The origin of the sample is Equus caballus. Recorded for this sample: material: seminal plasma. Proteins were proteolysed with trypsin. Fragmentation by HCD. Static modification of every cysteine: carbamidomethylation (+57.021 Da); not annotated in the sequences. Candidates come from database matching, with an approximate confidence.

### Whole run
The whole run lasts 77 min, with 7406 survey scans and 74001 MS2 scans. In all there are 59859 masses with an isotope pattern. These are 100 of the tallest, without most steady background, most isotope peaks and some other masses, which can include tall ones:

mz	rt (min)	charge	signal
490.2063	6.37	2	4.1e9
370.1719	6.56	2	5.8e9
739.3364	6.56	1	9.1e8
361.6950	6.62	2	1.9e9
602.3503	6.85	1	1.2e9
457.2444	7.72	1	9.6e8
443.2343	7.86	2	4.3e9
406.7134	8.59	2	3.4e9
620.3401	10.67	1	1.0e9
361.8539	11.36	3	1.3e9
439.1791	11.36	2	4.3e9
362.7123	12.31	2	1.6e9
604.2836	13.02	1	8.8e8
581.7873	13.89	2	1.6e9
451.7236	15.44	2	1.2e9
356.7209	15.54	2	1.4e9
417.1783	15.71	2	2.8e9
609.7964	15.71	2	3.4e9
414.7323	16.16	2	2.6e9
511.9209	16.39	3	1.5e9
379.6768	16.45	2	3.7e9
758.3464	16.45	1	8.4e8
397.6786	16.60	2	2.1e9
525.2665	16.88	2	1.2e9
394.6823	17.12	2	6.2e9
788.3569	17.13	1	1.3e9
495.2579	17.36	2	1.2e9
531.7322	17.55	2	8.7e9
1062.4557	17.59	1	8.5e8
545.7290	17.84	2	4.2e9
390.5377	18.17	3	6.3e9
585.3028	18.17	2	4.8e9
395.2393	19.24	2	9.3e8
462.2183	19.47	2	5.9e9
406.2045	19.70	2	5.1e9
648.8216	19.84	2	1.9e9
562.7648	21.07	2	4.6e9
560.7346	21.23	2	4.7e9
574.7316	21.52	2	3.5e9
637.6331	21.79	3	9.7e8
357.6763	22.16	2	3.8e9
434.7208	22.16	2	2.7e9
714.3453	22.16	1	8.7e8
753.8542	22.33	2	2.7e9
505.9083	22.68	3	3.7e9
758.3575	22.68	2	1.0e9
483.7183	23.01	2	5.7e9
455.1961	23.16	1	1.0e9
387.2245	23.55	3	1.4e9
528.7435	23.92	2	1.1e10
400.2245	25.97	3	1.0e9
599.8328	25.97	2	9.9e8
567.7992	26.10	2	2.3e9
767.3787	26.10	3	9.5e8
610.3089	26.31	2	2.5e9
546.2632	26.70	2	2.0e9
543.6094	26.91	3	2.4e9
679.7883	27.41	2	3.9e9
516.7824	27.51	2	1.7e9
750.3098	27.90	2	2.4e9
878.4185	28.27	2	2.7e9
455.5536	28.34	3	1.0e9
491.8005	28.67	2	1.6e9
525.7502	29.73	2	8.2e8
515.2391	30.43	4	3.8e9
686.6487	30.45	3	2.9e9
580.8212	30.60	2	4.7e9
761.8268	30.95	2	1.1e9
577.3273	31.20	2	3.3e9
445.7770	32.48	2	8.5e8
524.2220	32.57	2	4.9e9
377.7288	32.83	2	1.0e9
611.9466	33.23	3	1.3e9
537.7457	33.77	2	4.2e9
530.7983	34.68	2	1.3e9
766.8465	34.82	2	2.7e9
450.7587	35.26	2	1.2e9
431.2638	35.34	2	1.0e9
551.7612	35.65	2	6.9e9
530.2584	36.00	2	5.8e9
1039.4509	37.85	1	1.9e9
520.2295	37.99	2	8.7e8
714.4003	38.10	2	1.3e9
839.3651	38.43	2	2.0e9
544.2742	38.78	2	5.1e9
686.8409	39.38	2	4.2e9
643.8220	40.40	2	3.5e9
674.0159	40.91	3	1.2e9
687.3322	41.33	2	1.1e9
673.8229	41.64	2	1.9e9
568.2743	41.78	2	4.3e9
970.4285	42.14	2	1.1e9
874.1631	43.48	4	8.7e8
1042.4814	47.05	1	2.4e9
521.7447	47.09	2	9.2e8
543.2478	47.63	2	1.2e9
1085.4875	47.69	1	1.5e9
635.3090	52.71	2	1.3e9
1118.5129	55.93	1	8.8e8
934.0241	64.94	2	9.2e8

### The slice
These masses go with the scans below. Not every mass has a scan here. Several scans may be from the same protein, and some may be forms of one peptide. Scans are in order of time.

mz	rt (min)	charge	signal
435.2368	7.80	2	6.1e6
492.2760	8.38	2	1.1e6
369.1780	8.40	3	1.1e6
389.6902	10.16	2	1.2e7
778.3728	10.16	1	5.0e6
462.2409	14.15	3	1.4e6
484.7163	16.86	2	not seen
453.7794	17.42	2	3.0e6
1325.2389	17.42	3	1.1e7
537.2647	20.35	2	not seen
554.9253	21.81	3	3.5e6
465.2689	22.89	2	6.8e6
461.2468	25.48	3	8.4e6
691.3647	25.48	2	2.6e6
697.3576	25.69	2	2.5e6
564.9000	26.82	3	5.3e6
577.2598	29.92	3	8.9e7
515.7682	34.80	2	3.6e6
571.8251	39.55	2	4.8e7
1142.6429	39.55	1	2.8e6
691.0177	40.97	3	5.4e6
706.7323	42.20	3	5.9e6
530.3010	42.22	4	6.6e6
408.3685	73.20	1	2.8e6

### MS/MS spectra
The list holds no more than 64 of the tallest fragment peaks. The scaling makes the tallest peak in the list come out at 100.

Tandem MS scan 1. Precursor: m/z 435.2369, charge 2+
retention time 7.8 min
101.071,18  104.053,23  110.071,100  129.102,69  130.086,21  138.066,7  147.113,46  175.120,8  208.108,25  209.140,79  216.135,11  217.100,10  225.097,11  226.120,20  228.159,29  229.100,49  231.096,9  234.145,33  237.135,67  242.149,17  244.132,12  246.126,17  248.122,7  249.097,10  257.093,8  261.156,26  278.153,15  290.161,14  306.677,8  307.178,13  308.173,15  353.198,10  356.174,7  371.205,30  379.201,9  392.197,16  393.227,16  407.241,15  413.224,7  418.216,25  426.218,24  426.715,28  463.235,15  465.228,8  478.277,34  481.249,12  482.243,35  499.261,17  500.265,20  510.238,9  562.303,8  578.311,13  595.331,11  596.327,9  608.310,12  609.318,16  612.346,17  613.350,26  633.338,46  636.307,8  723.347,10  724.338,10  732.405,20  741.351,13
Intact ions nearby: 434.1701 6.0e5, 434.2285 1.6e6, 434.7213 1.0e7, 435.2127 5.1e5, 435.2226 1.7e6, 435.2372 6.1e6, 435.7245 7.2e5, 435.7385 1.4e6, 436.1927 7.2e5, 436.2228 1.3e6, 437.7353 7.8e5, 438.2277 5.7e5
Peak identities: imm M 104.05, imm H 110.07, y1-H2O 129.10, y1-NH3 130.09, y1 147.11, a2 209.14, b2 237.14, AVA internal 242.15, y2-NH3 244.13, y2 261.16, b3-H2O 290.16, b3 308.17, y3 392.20, b4 407.24, y4 463.24, b5 478.28, y5 562.30, b6 609.32, y6 633.34, y7 732.41
Putative IDs:
#1 HVAVAMNK, 99%
Source protein: Beta-1,4-galactosyltransferase (B4GALT3, A0A9L0RG57)

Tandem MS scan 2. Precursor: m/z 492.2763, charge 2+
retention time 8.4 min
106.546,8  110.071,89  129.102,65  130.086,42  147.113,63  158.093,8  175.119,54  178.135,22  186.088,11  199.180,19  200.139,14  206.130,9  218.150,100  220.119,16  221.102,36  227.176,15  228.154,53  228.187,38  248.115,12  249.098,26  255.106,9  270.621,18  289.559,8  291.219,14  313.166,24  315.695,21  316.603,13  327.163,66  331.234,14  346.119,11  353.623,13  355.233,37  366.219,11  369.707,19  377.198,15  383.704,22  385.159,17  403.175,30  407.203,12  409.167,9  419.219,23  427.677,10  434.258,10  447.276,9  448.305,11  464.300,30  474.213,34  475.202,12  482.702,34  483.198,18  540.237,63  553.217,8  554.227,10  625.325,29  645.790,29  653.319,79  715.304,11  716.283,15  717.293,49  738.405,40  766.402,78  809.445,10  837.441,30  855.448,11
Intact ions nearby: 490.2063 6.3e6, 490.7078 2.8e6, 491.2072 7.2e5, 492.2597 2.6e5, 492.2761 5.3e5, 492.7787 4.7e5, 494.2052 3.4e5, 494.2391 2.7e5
Peak identities: imm H 110.07, y1-H2O 129.10, y1-NH3 130.09, y1 147.11, LI-CO internal 199.18, y2-H2O 200.14, y2 218.15, LI internal 227.18, b4++ 270.62, b5++ 327.16, y3 331.23, b6++ 383.70, b3 403.18, b7++ 419.22, b4 540.24, a5 625.33, b5 653.32, a6 738.41, b6 766.40, a7 809.45, b7 837.44
Putative IDs:
#1 MRDHLIAK, 95%
Source protein: Signal recognition particle receptor subunit alpha (SRPRA, F7D2J2)

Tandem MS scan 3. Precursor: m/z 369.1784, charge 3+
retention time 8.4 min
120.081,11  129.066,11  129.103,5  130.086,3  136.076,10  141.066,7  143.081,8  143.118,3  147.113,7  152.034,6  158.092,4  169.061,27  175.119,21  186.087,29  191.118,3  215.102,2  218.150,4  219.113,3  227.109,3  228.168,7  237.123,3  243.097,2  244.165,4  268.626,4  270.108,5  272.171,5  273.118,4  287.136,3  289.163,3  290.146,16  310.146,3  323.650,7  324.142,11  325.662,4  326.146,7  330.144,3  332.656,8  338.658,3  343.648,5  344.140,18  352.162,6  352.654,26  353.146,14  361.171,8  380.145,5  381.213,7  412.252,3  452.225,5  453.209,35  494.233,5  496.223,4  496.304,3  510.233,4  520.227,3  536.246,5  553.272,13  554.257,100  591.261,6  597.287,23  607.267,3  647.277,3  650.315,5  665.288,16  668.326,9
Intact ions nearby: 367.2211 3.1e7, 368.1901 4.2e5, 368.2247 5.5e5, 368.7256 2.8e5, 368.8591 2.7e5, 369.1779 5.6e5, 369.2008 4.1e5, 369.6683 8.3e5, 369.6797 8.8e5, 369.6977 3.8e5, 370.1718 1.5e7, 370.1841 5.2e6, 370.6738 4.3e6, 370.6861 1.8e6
Peak identities: none made
Putative IDs: no peptide assigned

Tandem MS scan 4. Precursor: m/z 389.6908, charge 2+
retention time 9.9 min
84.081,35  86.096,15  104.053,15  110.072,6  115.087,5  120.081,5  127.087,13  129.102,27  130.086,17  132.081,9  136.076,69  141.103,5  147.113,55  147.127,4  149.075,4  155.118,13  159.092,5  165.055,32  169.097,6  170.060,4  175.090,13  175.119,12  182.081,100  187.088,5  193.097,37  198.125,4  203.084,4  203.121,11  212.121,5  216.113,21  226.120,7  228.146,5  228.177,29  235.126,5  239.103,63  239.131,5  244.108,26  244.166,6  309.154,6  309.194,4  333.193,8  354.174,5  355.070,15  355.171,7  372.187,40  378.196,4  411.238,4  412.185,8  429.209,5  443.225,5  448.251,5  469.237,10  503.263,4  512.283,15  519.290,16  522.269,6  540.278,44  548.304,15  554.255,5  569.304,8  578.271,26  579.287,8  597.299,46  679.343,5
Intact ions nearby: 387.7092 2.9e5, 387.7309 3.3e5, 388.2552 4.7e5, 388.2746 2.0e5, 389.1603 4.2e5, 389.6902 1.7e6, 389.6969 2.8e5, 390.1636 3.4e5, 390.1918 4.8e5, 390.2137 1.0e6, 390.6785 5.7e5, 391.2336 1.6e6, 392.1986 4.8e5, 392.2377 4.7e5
Peak identities: imm K-NH3 84.08, imm Y 136.08, b2-NH3 169.10, y1 182.08, b3-NH3 226.12, b5++ 235.13, y2 239.10, b4-H2O 354.17, b4 372.19, b5 469.24, a6 512.28, b6-H2O 522.27, b6 540.28, a7 569.30, b7-H2O 579.29, b7 597.30
Putative IDs:
#1 KGGEPAGY, 99%
Source protein: Glutathione hydrolase (F7DXY0)

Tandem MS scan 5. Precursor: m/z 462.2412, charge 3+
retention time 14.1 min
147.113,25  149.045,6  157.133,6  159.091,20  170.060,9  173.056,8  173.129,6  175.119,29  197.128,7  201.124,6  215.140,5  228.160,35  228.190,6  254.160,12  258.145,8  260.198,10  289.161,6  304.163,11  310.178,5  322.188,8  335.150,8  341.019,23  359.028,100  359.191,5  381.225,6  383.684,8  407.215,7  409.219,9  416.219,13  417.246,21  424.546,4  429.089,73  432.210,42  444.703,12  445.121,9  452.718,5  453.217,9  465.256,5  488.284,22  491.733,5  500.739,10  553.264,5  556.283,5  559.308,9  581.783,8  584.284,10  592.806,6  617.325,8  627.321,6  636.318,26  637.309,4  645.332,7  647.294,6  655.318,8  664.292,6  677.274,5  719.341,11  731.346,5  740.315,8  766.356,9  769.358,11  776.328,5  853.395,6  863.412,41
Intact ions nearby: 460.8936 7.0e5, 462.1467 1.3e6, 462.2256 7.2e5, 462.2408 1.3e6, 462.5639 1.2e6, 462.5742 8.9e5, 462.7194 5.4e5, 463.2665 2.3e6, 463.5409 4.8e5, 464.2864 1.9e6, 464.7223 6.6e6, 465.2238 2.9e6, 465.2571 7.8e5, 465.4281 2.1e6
Peak identities: a2 173.13, y1 175.12, b2 201.12, y3 289.16, b6++ 310.18, ALH internal 322.19, y7++ 383.68, SALH internal 409.22, y12+++ 424.55, y8++ 432.21, y9-H2O++ 491.73, y9++ 500.74, y11-NH3++ 584.28, y11++ 592.81, y12++ 636.32, y7 766.36, y8 863.41
Putative IDs:
#1 LSALHPPENHGGR, 99%
Source protein: Signal recognition particle receptor subunit alpha (SRPRA, F7D2J2)

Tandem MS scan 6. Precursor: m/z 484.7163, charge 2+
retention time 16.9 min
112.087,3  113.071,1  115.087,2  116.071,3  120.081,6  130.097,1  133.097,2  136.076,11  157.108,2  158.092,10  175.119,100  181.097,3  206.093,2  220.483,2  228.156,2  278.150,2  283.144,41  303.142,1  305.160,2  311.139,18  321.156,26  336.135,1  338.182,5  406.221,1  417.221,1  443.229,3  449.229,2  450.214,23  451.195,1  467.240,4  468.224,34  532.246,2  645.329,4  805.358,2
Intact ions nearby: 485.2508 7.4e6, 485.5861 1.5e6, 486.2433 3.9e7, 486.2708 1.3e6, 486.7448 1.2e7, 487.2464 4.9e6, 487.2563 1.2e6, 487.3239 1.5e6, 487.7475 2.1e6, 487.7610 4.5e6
Peak identities: imm R-NH3 112.09, imm Y 136.08, y1-H2O 157.11, y1-NH3 158.09, y1 175.12, y4 417.22, y5 532.25, y6 645.33, y7 805.36
Putative IDs:
#1 YCLDNGAR, 99%
Source protein: Phosphoglycerate kinase 2 (PGK2, Q8MIF7)

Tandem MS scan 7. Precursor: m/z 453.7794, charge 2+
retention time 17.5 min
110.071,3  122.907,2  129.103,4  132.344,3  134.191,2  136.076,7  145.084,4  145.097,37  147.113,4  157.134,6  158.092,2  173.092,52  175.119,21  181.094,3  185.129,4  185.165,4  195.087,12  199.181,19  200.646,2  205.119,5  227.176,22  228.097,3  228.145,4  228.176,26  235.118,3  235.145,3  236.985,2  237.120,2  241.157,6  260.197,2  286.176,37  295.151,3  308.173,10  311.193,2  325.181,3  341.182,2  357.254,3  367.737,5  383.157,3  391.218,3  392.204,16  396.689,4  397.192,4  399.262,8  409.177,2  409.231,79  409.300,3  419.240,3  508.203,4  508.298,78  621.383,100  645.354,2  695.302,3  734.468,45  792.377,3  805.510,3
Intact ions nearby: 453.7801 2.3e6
Peak identities: imm H 110.07, a2 145.10, AI-CO internal 157.13, y1-NH3 158.09, b2 173.09, y1 175.12, AI internal 185.13, II-CO internal 199.18, II internal 227.18, PH internal 235.12, b3 286.18, y2-NH3 295.15, y5++ 311.19, y6++ 367.74, y3-H2O 391.22, y3-NH3 392.20, b4 399.26, y3 409.23, y4 508.30, y5 621.38, y6 734.47, y7 805.51
Putative IDs:
#1 TAIIVPHR, 99%
Source protein: Beta-1,4-galactosyltransferase (B4GALT3, A0A9L0RG57)

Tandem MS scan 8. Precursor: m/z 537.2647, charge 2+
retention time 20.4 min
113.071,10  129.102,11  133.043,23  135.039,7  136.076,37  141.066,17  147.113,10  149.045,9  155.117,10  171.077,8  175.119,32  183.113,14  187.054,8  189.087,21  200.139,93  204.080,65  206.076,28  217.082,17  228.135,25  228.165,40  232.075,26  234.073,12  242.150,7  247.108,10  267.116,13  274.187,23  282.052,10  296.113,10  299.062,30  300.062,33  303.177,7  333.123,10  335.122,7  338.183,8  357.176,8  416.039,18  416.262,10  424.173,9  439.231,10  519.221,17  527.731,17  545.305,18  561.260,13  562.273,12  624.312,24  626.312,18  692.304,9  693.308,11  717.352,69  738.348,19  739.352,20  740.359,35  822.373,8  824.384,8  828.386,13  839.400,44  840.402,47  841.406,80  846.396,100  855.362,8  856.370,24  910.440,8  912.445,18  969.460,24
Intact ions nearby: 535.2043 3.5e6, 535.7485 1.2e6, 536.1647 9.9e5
Peak identities: y1 175.12, a2 200.14, b2 228.14, y2 303.18, b3 357.18, y3 416.26, y4 545.31, y6 717.35, y7-H2O 828.39, y7 846.40
Putative IDs:
#1 NLEGDELQR, 99%
Source protein: Alpha-(1,6)-fucosyltransferase (FUT8, F7DPM9)

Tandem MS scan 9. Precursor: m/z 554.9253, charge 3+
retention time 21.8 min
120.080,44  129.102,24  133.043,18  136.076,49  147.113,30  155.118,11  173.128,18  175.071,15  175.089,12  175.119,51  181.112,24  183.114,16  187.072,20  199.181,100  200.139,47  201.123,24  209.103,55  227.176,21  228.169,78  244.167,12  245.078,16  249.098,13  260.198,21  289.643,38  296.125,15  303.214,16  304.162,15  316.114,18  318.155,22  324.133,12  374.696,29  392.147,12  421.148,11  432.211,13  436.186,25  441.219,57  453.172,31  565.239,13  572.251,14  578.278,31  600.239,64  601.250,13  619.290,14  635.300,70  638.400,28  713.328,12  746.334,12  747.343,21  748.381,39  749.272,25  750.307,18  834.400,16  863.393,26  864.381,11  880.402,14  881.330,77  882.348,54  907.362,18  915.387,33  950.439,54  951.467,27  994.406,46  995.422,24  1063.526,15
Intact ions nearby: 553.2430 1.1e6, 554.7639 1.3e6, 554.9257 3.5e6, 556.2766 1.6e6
Peak identities: imm F 120.08, y1 175.12, b2 209.10, y4++ 289.64, y2 304.16, ADE internal 316.11, y5++ 318.16, b3 324.13, y6++ 374.70, DEF internal 392.15, y7++ 432.21, y3 441.22, b4 453.17, y4 578.28, b5 600.24, y5 635.30, b6 713.33, y6 748.38, b8 915.39, y8 950.44, y9 1063.53
Putative IDs:
#1 HADEFLSDLGHHER, 99%
Source protein: Alpha-(1,6)-fucosyltransferase (FUT8, F7DPM9)

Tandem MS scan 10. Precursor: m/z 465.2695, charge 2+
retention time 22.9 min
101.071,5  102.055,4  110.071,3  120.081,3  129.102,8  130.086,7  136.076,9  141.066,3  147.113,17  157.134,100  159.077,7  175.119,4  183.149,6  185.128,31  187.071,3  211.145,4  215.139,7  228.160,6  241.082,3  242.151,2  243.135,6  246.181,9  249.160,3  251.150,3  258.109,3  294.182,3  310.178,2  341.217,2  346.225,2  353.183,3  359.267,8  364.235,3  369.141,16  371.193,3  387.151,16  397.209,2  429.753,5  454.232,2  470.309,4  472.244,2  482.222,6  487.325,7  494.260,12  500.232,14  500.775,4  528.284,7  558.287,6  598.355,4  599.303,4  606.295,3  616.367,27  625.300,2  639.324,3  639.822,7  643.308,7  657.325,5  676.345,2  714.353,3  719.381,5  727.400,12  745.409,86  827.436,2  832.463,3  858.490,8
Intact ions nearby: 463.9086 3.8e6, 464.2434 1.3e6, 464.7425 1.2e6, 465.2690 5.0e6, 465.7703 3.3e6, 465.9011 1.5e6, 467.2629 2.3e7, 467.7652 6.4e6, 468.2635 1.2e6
Peak identities: imm Q 101.07, imm E 102.06, y1-H2O 129.10, y1-NH3 130.09, y1 147.11, a2 157.13, b2 185.13, LE-CO internal 215.14, QL internal 242.15, LE internal 243.14, y2 246.18, EQ internal 258.11, QLV internal 341.22, EQL-H2O internal 353.18, y3 359.27, EEQ-H2O internal 369.14, EQL internal 371.19, EEQ internal 387.15, y7++ 429.75, y4 487.33, LEEQ internal 500.23, y5-H2O 598.36, y5 616.37, y6-H2O 727.40, y6 745.41, y7 858.49
Putative IDs:
#1 ALEEQLVK, 99%
Source protein: Alpha-(1,6)-fucosyltransferase (FUT8, F7DPM9)

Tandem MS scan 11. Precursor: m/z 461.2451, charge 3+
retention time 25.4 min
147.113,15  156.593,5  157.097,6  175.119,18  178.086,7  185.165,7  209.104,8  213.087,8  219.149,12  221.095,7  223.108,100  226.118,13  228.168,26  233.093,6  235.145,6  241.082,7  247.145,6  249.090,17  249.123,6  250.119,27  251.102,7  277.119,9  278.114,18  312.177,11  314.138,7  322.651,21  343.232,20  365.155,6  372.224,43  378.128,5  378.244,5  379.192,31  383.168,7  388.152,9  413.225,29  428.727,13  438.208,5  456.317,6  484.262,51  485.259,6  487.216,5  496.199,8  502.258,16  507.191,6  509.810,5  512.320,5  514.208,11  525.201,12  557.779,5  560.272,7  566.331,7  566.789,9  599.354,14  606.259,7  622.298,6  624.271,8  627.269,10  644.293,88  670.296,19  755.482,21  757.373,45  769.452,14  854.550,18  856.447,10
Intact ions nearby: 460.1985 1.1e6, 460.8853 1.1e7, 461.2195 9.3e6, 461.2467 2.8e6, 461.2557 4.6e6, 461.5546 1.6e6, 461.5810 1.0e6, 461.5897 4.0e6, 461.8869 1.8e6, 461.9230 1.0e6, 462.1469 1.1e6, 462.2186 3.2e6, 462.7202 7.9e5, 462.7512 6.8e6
Peak identities: y1 147.11, b2 209.10, b4-H2O 365.16, y3 372.22, b4 383.17, b5-H2O 496.20, b5 514.21, y5 599.35, b7 670.30, y7 769.45
Putative IDs:
#1 AHSSMVGINLPQK, 90%
Source protein: Phosphoglycerate kinase 2 (PGK2, Q8MIF7)
Probable second peptide in the scan: M[+15.9949]TEFVLCATHR/3 at m/z 460.88, with y1 175.12, b2 249.09, y2 312.18, y3 413.23, y4 484.26, b4 525.20, b5 624.27, y5 644.29, y6 757.37, y7 856.45

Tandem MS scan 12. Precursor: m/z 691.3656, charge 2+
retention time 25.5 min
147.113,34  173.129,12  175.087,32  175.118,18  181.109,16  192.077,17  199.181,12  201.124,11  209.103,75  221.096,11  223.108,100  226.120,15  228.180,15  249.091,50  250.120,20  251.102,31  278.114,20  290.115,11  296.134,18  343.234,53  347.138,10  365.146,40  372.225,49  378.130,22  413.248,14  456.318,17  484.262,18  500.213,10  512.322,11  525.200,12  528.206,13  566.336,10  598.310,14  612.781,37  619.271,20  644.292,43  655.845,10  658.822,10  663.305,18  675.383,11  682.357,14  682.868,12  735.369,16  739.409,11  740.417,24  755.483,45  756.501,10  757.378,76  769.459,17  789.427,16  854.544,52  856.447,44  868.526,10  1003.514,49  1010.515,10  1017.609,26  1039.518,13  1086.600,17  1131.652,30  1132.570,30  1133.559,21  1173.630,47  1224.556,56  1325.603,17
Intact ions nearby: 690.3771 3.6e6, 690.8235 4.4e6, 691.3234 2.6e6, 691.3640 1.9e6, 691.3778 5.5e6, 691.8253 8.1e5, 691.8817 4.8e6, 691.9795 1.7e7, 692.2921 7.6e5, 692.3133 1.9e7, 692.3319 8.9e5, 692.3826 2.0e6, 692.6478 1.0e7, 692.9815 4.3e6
Same neutral mass as scan 11, in a different charge state and at about the same time. The peaks in common include scan 11's b2, y1, y3 and y7.
Peak identities: y1 147.11, a2 181.11, b2 209.10, b3 296.13, y3 372.23, y12++ 655.85, p-H2O++ 682.36, y7 769.46, y8 868.53, b10 1010.52, y10 1086.60, y11 1173.63
Putative IDs:
#1 AHSSMVGINLPQK, 99%
Source protein: Phosphoglycerate kinase 2 (PGK2, Q8MIF7)
Probable second peptide in the scan: M[+15.9949]TEFVLCATHR/2 at m/z 690.82, with y1 175.12, b2 249.09, b3 378.13, y4 484.26, b4 525.20, y5 644.29, y6 757.38, y7 856.45, y8 1003.51

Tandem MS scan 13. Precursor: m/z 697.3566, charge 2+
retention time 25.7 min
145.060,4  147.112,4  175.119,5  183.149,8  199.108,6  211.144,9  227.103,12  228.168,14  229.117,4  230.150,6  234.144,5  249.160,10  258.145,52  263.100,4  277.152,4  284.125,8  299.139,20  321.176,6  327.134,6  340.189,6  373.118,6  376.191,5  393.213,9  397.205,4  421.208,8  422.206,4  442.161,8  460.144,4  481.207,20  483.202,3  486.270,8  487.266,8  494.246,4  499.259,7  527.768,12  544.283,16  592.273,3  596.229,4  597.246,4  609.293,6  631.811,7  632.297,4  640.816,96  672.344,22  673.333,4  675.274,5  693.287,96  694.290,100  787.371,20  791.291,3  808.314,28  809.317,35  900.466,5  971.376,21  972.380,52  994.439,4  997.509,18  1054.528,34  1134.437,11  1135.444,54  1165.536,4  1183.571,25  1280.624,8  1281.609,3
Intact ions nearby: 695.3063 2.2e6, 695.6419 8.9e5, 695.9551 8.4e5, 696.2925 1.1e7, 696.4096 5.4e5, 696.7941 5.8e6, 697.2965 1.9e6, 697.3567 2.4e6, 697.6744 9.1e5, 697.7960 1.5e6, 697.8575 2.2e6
Peak identities: y1 175.12, a2 183.15, b2 211.14, PEG internal 284.13, b3 340.19, b4 397.21, y5 487.27, y10++ 499.26, y11++ 527.77, y6 544.28, PEGPID internal 609.29, y13-H2O++ 631.81, y13-NH3++ 632.30, y13++ 640.82, y7 672.34, y8 787.37, y10 997.51, y11 1054.53, y12 1183.57, y13 1280.62
Putative IDs:
#1 IPEGPIDQGPASGR, 99%
Source protein: Alpha-(1,6)-fucosyltransferase (FUT8, F7DPM9)
Probable second peptide in the scan: SGIYYDPDCSSK/2 at m/z 696.29, with b2 145.06, y1 147.11, y2 234.14, b3 258.15, y3 321.18, b4 421.21, y4 481.21, y6 693.29, y7 808.31, y8 971.38, y9 1134.44

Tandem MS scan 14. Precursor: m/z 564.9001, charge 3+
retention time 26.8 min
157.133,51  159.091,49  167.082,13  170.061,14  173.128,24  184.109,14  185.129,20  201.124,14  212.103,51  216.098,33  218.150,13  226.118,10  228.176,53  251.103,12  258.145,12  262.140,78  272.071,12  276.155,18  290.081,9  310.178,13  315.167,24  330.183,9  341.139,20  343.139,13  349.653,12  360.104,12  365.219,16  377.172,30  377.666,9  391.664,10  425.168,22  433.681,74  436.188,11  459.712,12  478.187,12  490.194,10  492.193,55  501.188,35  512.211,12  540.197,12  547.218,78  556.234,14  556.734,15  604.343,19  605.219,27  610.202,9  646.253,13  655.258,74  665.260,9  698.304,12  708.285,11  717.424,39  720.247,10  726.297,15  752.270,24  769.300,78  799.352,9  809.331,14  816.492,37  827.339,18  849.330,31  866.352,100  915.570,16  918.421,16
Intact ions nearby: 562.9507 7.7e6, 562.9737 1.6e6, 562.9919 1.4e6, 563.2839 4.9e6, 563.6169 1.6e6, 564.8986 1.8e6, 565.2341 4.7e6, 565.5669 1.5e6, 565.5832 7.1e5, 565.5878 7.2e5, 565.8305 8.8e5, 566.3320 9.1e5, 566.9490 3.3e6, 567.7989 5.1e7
Peak identities: none made
Putative IDs: no reliable match

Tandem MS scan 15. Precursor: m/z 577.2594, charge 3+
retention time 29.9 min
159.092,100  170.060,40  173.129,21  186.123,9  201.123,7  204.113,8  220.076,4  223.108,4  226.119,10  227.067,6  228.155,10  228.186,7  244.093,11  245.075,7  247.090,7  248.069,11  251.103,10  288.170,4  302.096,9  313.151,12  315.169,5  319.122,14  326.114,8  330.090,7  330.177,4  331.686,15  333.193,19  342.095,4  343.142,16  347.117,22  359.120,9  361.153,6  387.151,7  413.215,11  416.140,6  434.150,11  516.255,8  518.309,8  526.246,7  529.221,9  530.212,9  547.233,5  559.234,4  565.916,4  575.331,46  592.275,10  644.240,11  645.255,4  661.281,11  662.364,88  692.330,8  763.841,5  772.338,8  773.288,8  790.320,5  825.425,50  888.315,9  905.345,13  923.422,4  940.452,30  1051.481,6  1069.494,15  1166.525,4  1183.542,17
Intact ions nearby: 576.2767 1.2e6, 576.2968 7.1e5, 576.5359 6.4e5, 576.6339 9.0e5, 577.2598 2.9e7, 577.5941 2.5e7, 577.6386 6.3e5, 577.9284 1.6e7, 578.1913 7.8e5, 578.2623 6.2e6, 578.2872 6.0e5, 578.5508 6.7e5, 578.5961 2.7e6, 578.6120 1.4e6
Peak identities: imm W 159.09, y2 333.19, y6++ 413.22, y8-H2O++ 526.25, b6 661.28, b7 790.32, y6 825.43, b8 905.35, y7-NH3 923.42, y7 940.45, y8-H2O 1051.48, y8 1069.49
Putative IDs:
#1 DSEEISEDTLMFWK, 85%
Source protein: Glucocorticoid modulatory element binding protein 1 (GMEB1, A0A9L0TLM9)

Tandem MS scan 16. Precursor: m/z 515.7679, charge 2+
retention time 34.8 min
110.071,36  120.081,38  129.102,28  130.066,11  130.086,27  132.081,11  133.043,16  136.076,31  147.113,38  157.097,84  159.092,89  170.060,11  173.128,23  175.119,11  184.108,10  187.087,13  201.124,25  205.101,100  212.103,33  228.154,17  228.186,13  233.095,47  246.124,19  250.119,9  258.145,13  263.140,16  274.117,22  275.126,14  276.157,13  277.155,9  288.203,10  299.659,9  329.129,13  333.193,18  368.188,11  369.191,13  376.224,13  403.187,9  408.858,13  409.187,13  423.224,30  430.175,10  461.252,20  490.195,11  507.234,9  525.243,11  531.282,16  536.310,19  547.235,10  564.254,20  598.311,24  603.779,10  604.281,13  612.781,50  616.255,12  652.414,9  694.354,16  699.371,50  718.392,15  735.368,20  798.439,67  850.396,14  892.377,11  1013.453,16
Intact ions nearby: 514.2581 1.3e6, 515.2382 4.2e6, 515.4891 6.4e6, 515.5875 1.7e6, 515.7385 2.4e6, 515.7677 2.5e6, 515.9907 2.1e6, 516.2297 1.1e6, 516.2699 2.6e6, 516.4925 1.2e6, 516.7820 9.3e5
Peak identities: imm F 120.08, y1-H2O 129.10, y1-NH3 130.09, imm Y 136.08, y1 147.11, a2 205.10, b2 233.10, y2-H2O 258.15, y2 276.16, VYL internal 376.22, y3 423.22, y4 536.31, y5 699.37, y6 798.44
Putative IDs:
#1 TMVYLFEK, 99%
Source protein: Signal recognition particle receptor subunit alpha (SRPRA, F7D2J2)
Probable second peptide in the scan: ISWCSVTPNYDHHGAWK/4 at m/z 515.24, with b2 201.12, y2 333.19, y4 461.25, b4 547.24, y5 598.31, y6 735.37, y7 850.40, y8 1013.45

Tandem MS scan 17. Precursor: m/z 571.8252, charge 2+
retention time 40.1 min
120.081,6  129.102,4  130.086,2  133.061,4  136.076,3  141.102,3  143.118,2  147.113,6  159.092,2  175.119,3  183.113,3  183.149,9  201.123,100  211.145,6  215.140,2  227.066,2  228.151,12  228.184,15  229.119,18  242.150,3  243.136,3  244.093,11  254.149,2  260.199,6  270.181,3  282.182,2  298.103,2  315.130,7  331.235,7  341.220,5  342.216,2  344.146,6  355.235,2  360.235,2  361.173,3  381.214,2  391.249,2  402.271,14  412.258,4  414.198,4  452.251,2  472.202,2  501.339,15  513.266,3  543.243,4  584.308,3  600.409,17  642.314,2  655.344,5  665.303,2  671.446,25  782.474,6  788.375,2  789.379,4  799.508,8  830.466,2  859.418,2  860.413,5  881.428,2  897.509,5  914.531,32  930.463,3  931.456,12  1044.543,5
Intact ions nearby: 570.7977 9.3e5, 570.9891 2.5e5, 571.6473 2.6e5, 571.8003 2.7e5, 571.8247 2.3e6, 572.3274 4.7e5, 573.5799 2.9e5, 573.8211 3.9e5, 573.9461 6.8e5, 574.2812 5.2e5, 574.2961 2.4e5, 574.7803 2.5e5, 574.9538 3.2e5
Peak identities: y1-H2O 129.10, y1-NH3 130.09, y1 147.11, a2 201.12, b2 229.12, VAA internal 242.15, DQ internal 244.09, y2 260.20, AVV internal 270.18, DQA internal 315.13, y3 331.24, AVVA internal 341.22, b3 344.15, VAAL internal 355.24, y4 402.27, DQAV internal 414.20, b4 472.20, y5 501.34, b5 543.24, y6 600.41, b6 642.31, y7 671.45, y8-NH3 782.47, y8 799.51, y9-NH3 897.51, y9 914.53
Putative IDs:
#1 DIDQAVVAALK, 99%
Source protein: Glutathione hydrolase (F7DXY0)

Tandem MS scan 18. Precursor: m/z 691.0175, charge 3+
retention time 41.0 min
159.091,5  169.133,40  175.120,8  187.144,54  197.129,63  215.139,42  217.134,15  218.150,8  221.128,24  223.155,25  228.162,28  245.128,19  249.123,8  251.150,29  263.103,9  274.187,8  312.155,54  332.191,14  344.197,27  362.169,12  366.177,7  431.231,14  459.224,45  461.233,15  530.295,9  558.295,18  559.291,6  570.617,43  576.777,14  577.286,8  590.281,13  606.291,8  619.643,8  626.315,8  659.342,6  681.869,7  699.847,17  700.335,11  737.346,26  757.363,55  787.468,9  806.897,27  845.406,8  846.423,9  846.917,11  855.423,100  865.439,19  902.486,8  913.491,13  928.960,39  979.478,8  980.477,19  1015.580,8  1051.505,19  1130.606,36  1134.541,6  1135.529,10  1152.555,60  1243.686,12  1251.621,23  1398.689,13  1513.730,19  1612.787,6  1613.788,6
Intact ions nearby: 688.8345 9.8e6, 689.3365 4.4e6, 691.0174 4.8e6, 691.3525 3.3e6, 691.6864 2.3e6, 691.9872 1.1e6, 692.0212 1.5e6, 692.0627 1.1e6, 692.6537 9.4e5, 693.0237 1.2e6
Peak identities: a2 187.14, b2-H2O 197.13, b2 215.14, FP-CO internal 217.13, y2 218.15, TF-CO internal 221.13, FP internal 245.13, TF internal 249.12, DF internal 263.10, PVD internal 312.16, y3 332.19, b3-H2O 344.20, VDF internal 362.17, FPVD internal 459.22, y4 461.23, PVDFV internal 558.30, y15+++ 570.62, y10++ 576.78, y5 590.28, y16+++ 619.64, y11++ 626.32, b12-NH3++ 659.34, y12++ 699.85, y6 737.35, y13++ 757.36, y14++ 806.90, y15-H2O++ 846.42, y15-NH3++ 846.92, y15++ 855.42, y7 865.44, y16++ 928.96, y17++ 979.48, y8 980.48, y9 1051.51, y10-H2O 1134.54, y10-NH3 1135.53, y10 1152.56, y11 1251.62, y12 1398.69, y13 1513.73, y14 1612.79, y14 isotope 1613.79
Putative IDs:
#1 ITFPVDFVTADKFEENAK, 99%
Source protein: Phosphoglycerate kinase 2 (PGK2, Q8MIF7)

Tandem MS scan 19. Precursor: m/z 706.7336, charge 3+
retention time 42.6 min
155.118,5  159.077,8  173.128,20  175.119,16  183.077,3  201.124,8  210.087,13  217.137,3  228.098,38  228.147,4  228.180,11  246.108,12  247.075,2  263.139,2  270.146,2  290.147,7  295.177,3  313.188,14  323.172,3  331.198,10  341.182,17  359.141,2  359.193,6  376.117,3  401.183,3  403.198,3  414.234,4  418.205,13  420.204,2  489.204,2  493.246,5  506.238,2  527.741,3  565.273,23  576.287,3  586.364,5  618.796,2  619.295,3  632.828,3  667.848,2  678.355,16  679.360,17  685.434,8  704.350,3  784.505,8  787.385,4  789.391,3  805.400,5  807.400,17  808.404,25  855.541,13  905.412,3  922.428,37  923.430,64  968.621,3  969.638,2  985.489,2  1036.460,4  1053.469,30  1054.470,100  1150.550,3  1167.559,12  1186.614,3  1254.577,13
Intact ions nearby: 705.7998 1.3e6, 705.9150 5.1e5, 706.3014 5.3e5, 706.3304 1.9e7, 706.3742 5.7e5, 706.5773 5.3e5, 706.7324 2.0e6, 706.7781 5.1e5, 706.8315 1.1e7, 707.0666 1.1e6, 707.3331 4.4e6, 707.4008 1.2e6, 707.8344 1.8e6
Peak identities: y1 175.12, b7++ 403.20, b9-H2O++ 493.25, y5 586.36, b12++ 667.85, y6 685.43, b6 704.35, y7 784.51, b7-H2O 787.39, b7 805.40, y8 855.54, y9 968.62, b9-H2O 985.49, b10 1150.55
Putative IDs:
#1 HHQTTVTPTFIAVVQAIVR, 90%
Source protein: Glutathione hydrolase (F7DXY0)
Probable second peptide in the scan: ASSIMDELFQDR/2 at m/z 706.33, with b2 159.08, b3 246.11, y2 290.15, b4 359.19, y3 418.21, y4 565.27, y5 678.36, y6 807.40, y7 922.43, y8 1053.47

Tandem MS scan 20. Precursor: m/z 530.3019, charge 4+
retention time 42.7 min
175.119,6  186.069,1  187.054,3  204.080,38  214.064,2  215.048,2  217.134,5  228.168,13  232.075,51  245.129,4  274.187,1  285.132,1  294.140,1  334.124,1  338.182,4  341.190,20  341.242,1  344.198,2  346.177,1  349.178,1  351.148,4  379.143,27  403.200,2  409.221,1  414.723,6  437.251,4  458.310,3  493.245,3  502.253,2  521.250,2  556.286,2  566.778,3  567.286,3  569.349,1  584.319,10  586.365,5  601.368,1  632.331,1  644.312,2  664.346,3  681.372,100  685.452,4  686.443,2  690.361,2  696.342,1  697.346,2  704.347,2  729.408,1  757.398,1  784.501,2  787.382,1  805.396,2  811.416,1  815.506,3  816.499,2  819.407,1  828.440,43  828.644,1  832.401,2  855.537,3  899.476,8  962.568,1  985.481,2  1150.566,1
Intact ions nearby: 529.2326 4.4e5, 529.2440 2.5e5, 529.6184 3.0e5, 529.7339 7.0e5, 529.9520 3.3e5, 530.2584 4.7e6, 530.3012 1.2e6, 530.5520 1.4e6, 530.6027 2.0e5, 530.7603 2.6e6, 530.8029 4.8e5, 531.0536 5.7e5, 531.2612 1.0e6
The same neutral mass as scan 19, at another charge and at about the same time. Recurring here: scan 19's b6, b7, b7++, b10, y1, y5, y7 and y8.
Peak identities: y1 175.12, y2 274.19, b5-H2O++ 294.14, b7++ 403.20, y4 458.31, b9-H2O++ 493.25, b9++ 502.25, b10-H2O++ 566.78, y5-NH3 569.35, y5 586.37, b11++ 632.33, b6 704.35, y7 784.50, b7-H2O 787.38, b7 805.40, y8 855.54, b9-H2O 985.48, b10 1150.57
Putative IDs:
#1 HHQTTVTPTFIAVVQAIVR, 90%
Source protein: Glutathione hydrolase (F7DXY0)
Probable second peptide in the scan: CAFPFVYR/2 at m/z 530.26, with b2 232.08, y2 338.18, b3 379.14, y3 437.25, y4 584.32, y5 681.37, y6 828.44, y7 899.48

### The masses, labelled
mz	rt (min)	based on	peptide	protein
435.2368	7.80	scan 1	HVAVAMNK	B4GALT3
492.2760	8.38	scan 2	MRDHLIAK	SRPRA
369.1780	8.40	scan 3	unknown	-
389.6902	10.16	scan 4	KGGEPAGY	Glutathione hydrolase (F7DXY0)
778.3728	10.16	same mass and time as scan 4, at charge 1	KGGEPAGY	Glutathione hydrolase (F7DXY0)
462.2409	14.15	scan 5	LSALHPPENHGGR	SRPRA
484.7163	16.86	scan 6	YCLDNGAR	PGK2
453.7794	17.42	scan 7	TAIIVPHR	B4GALT3
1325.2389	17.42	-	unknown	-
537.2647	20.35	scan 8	NLEGDELQR	FUT8
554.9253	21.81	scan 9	HADEFLSDLGHHER	FUT8
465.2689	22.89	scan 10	ALEEQLVK	FUT8
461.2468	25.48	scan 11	AHSSMVGINLPQK	PGK2
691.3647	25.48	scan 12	AHSSMVGINLPQK	PGK2
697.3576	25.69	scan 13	IPEGPIDQGPASGR	FUT8
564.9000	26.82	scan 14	unknown	-
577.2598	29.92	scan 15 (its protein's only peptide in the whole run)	DSEEISEDTLMFWK	GMEB1 (rests on one peptide)
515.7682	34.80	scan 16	TMVYLFEK	SRPRA
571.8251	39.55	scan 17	DIDQAVVAALK	Glutathione hydrolase (F7DXY0)
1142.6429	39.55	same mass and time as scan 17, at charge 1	DIDQAVVAALK	Glutathione hydrolase (F7DXY0)
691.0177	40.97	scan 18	ITFPVDFVTADKFEENAK	PGK2
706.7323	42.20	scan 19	HHQTTVTPTFIAVVQAIVR	Glutathione hydrolase (F7DXY0)
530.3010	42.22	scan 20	HHQTTVTPTFIAVVQAIVR	Glutathione hydrolase (F7DXY0)
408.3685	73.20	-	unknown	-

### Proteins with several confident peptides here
- Scans 1 and 7: 2 peptides of Beta-1,4-galactosyltransferase (B4GALT3, A0A9L0RG57). These scans cover residues 134-141 and 225-232 of its 402 residues.
- Scans 2, 5 and 16: 3 peptides of Signal recognition particle receptor subunit alpha (SRPRA, F7D2J2). These scans cover residues 345-352 and 472-492 of its 634 residues.
- Scans 4, 17, 19 and 20: 3 peptides of Glutathione hydrolase (F7DXY0). These scans cover residues 590-600, 603-621 and 634-641 of its 641 residues.
- Scans 6, 11, 12 and 18: 3 peptides of Phosphoglycerate kinase 2 (PGK2, Q8MIF7). These scans cover residues 49-56, 172-184 and 280-297 of its 417 residues.
- Scans 8, 9, 10 and 13: 4 peptides of Alpha-(1,6)-fucosyltransferase (FUT8, F7DPM9). These scans cover residues 69-82, 85-92 and 139-161 of its 575 residues.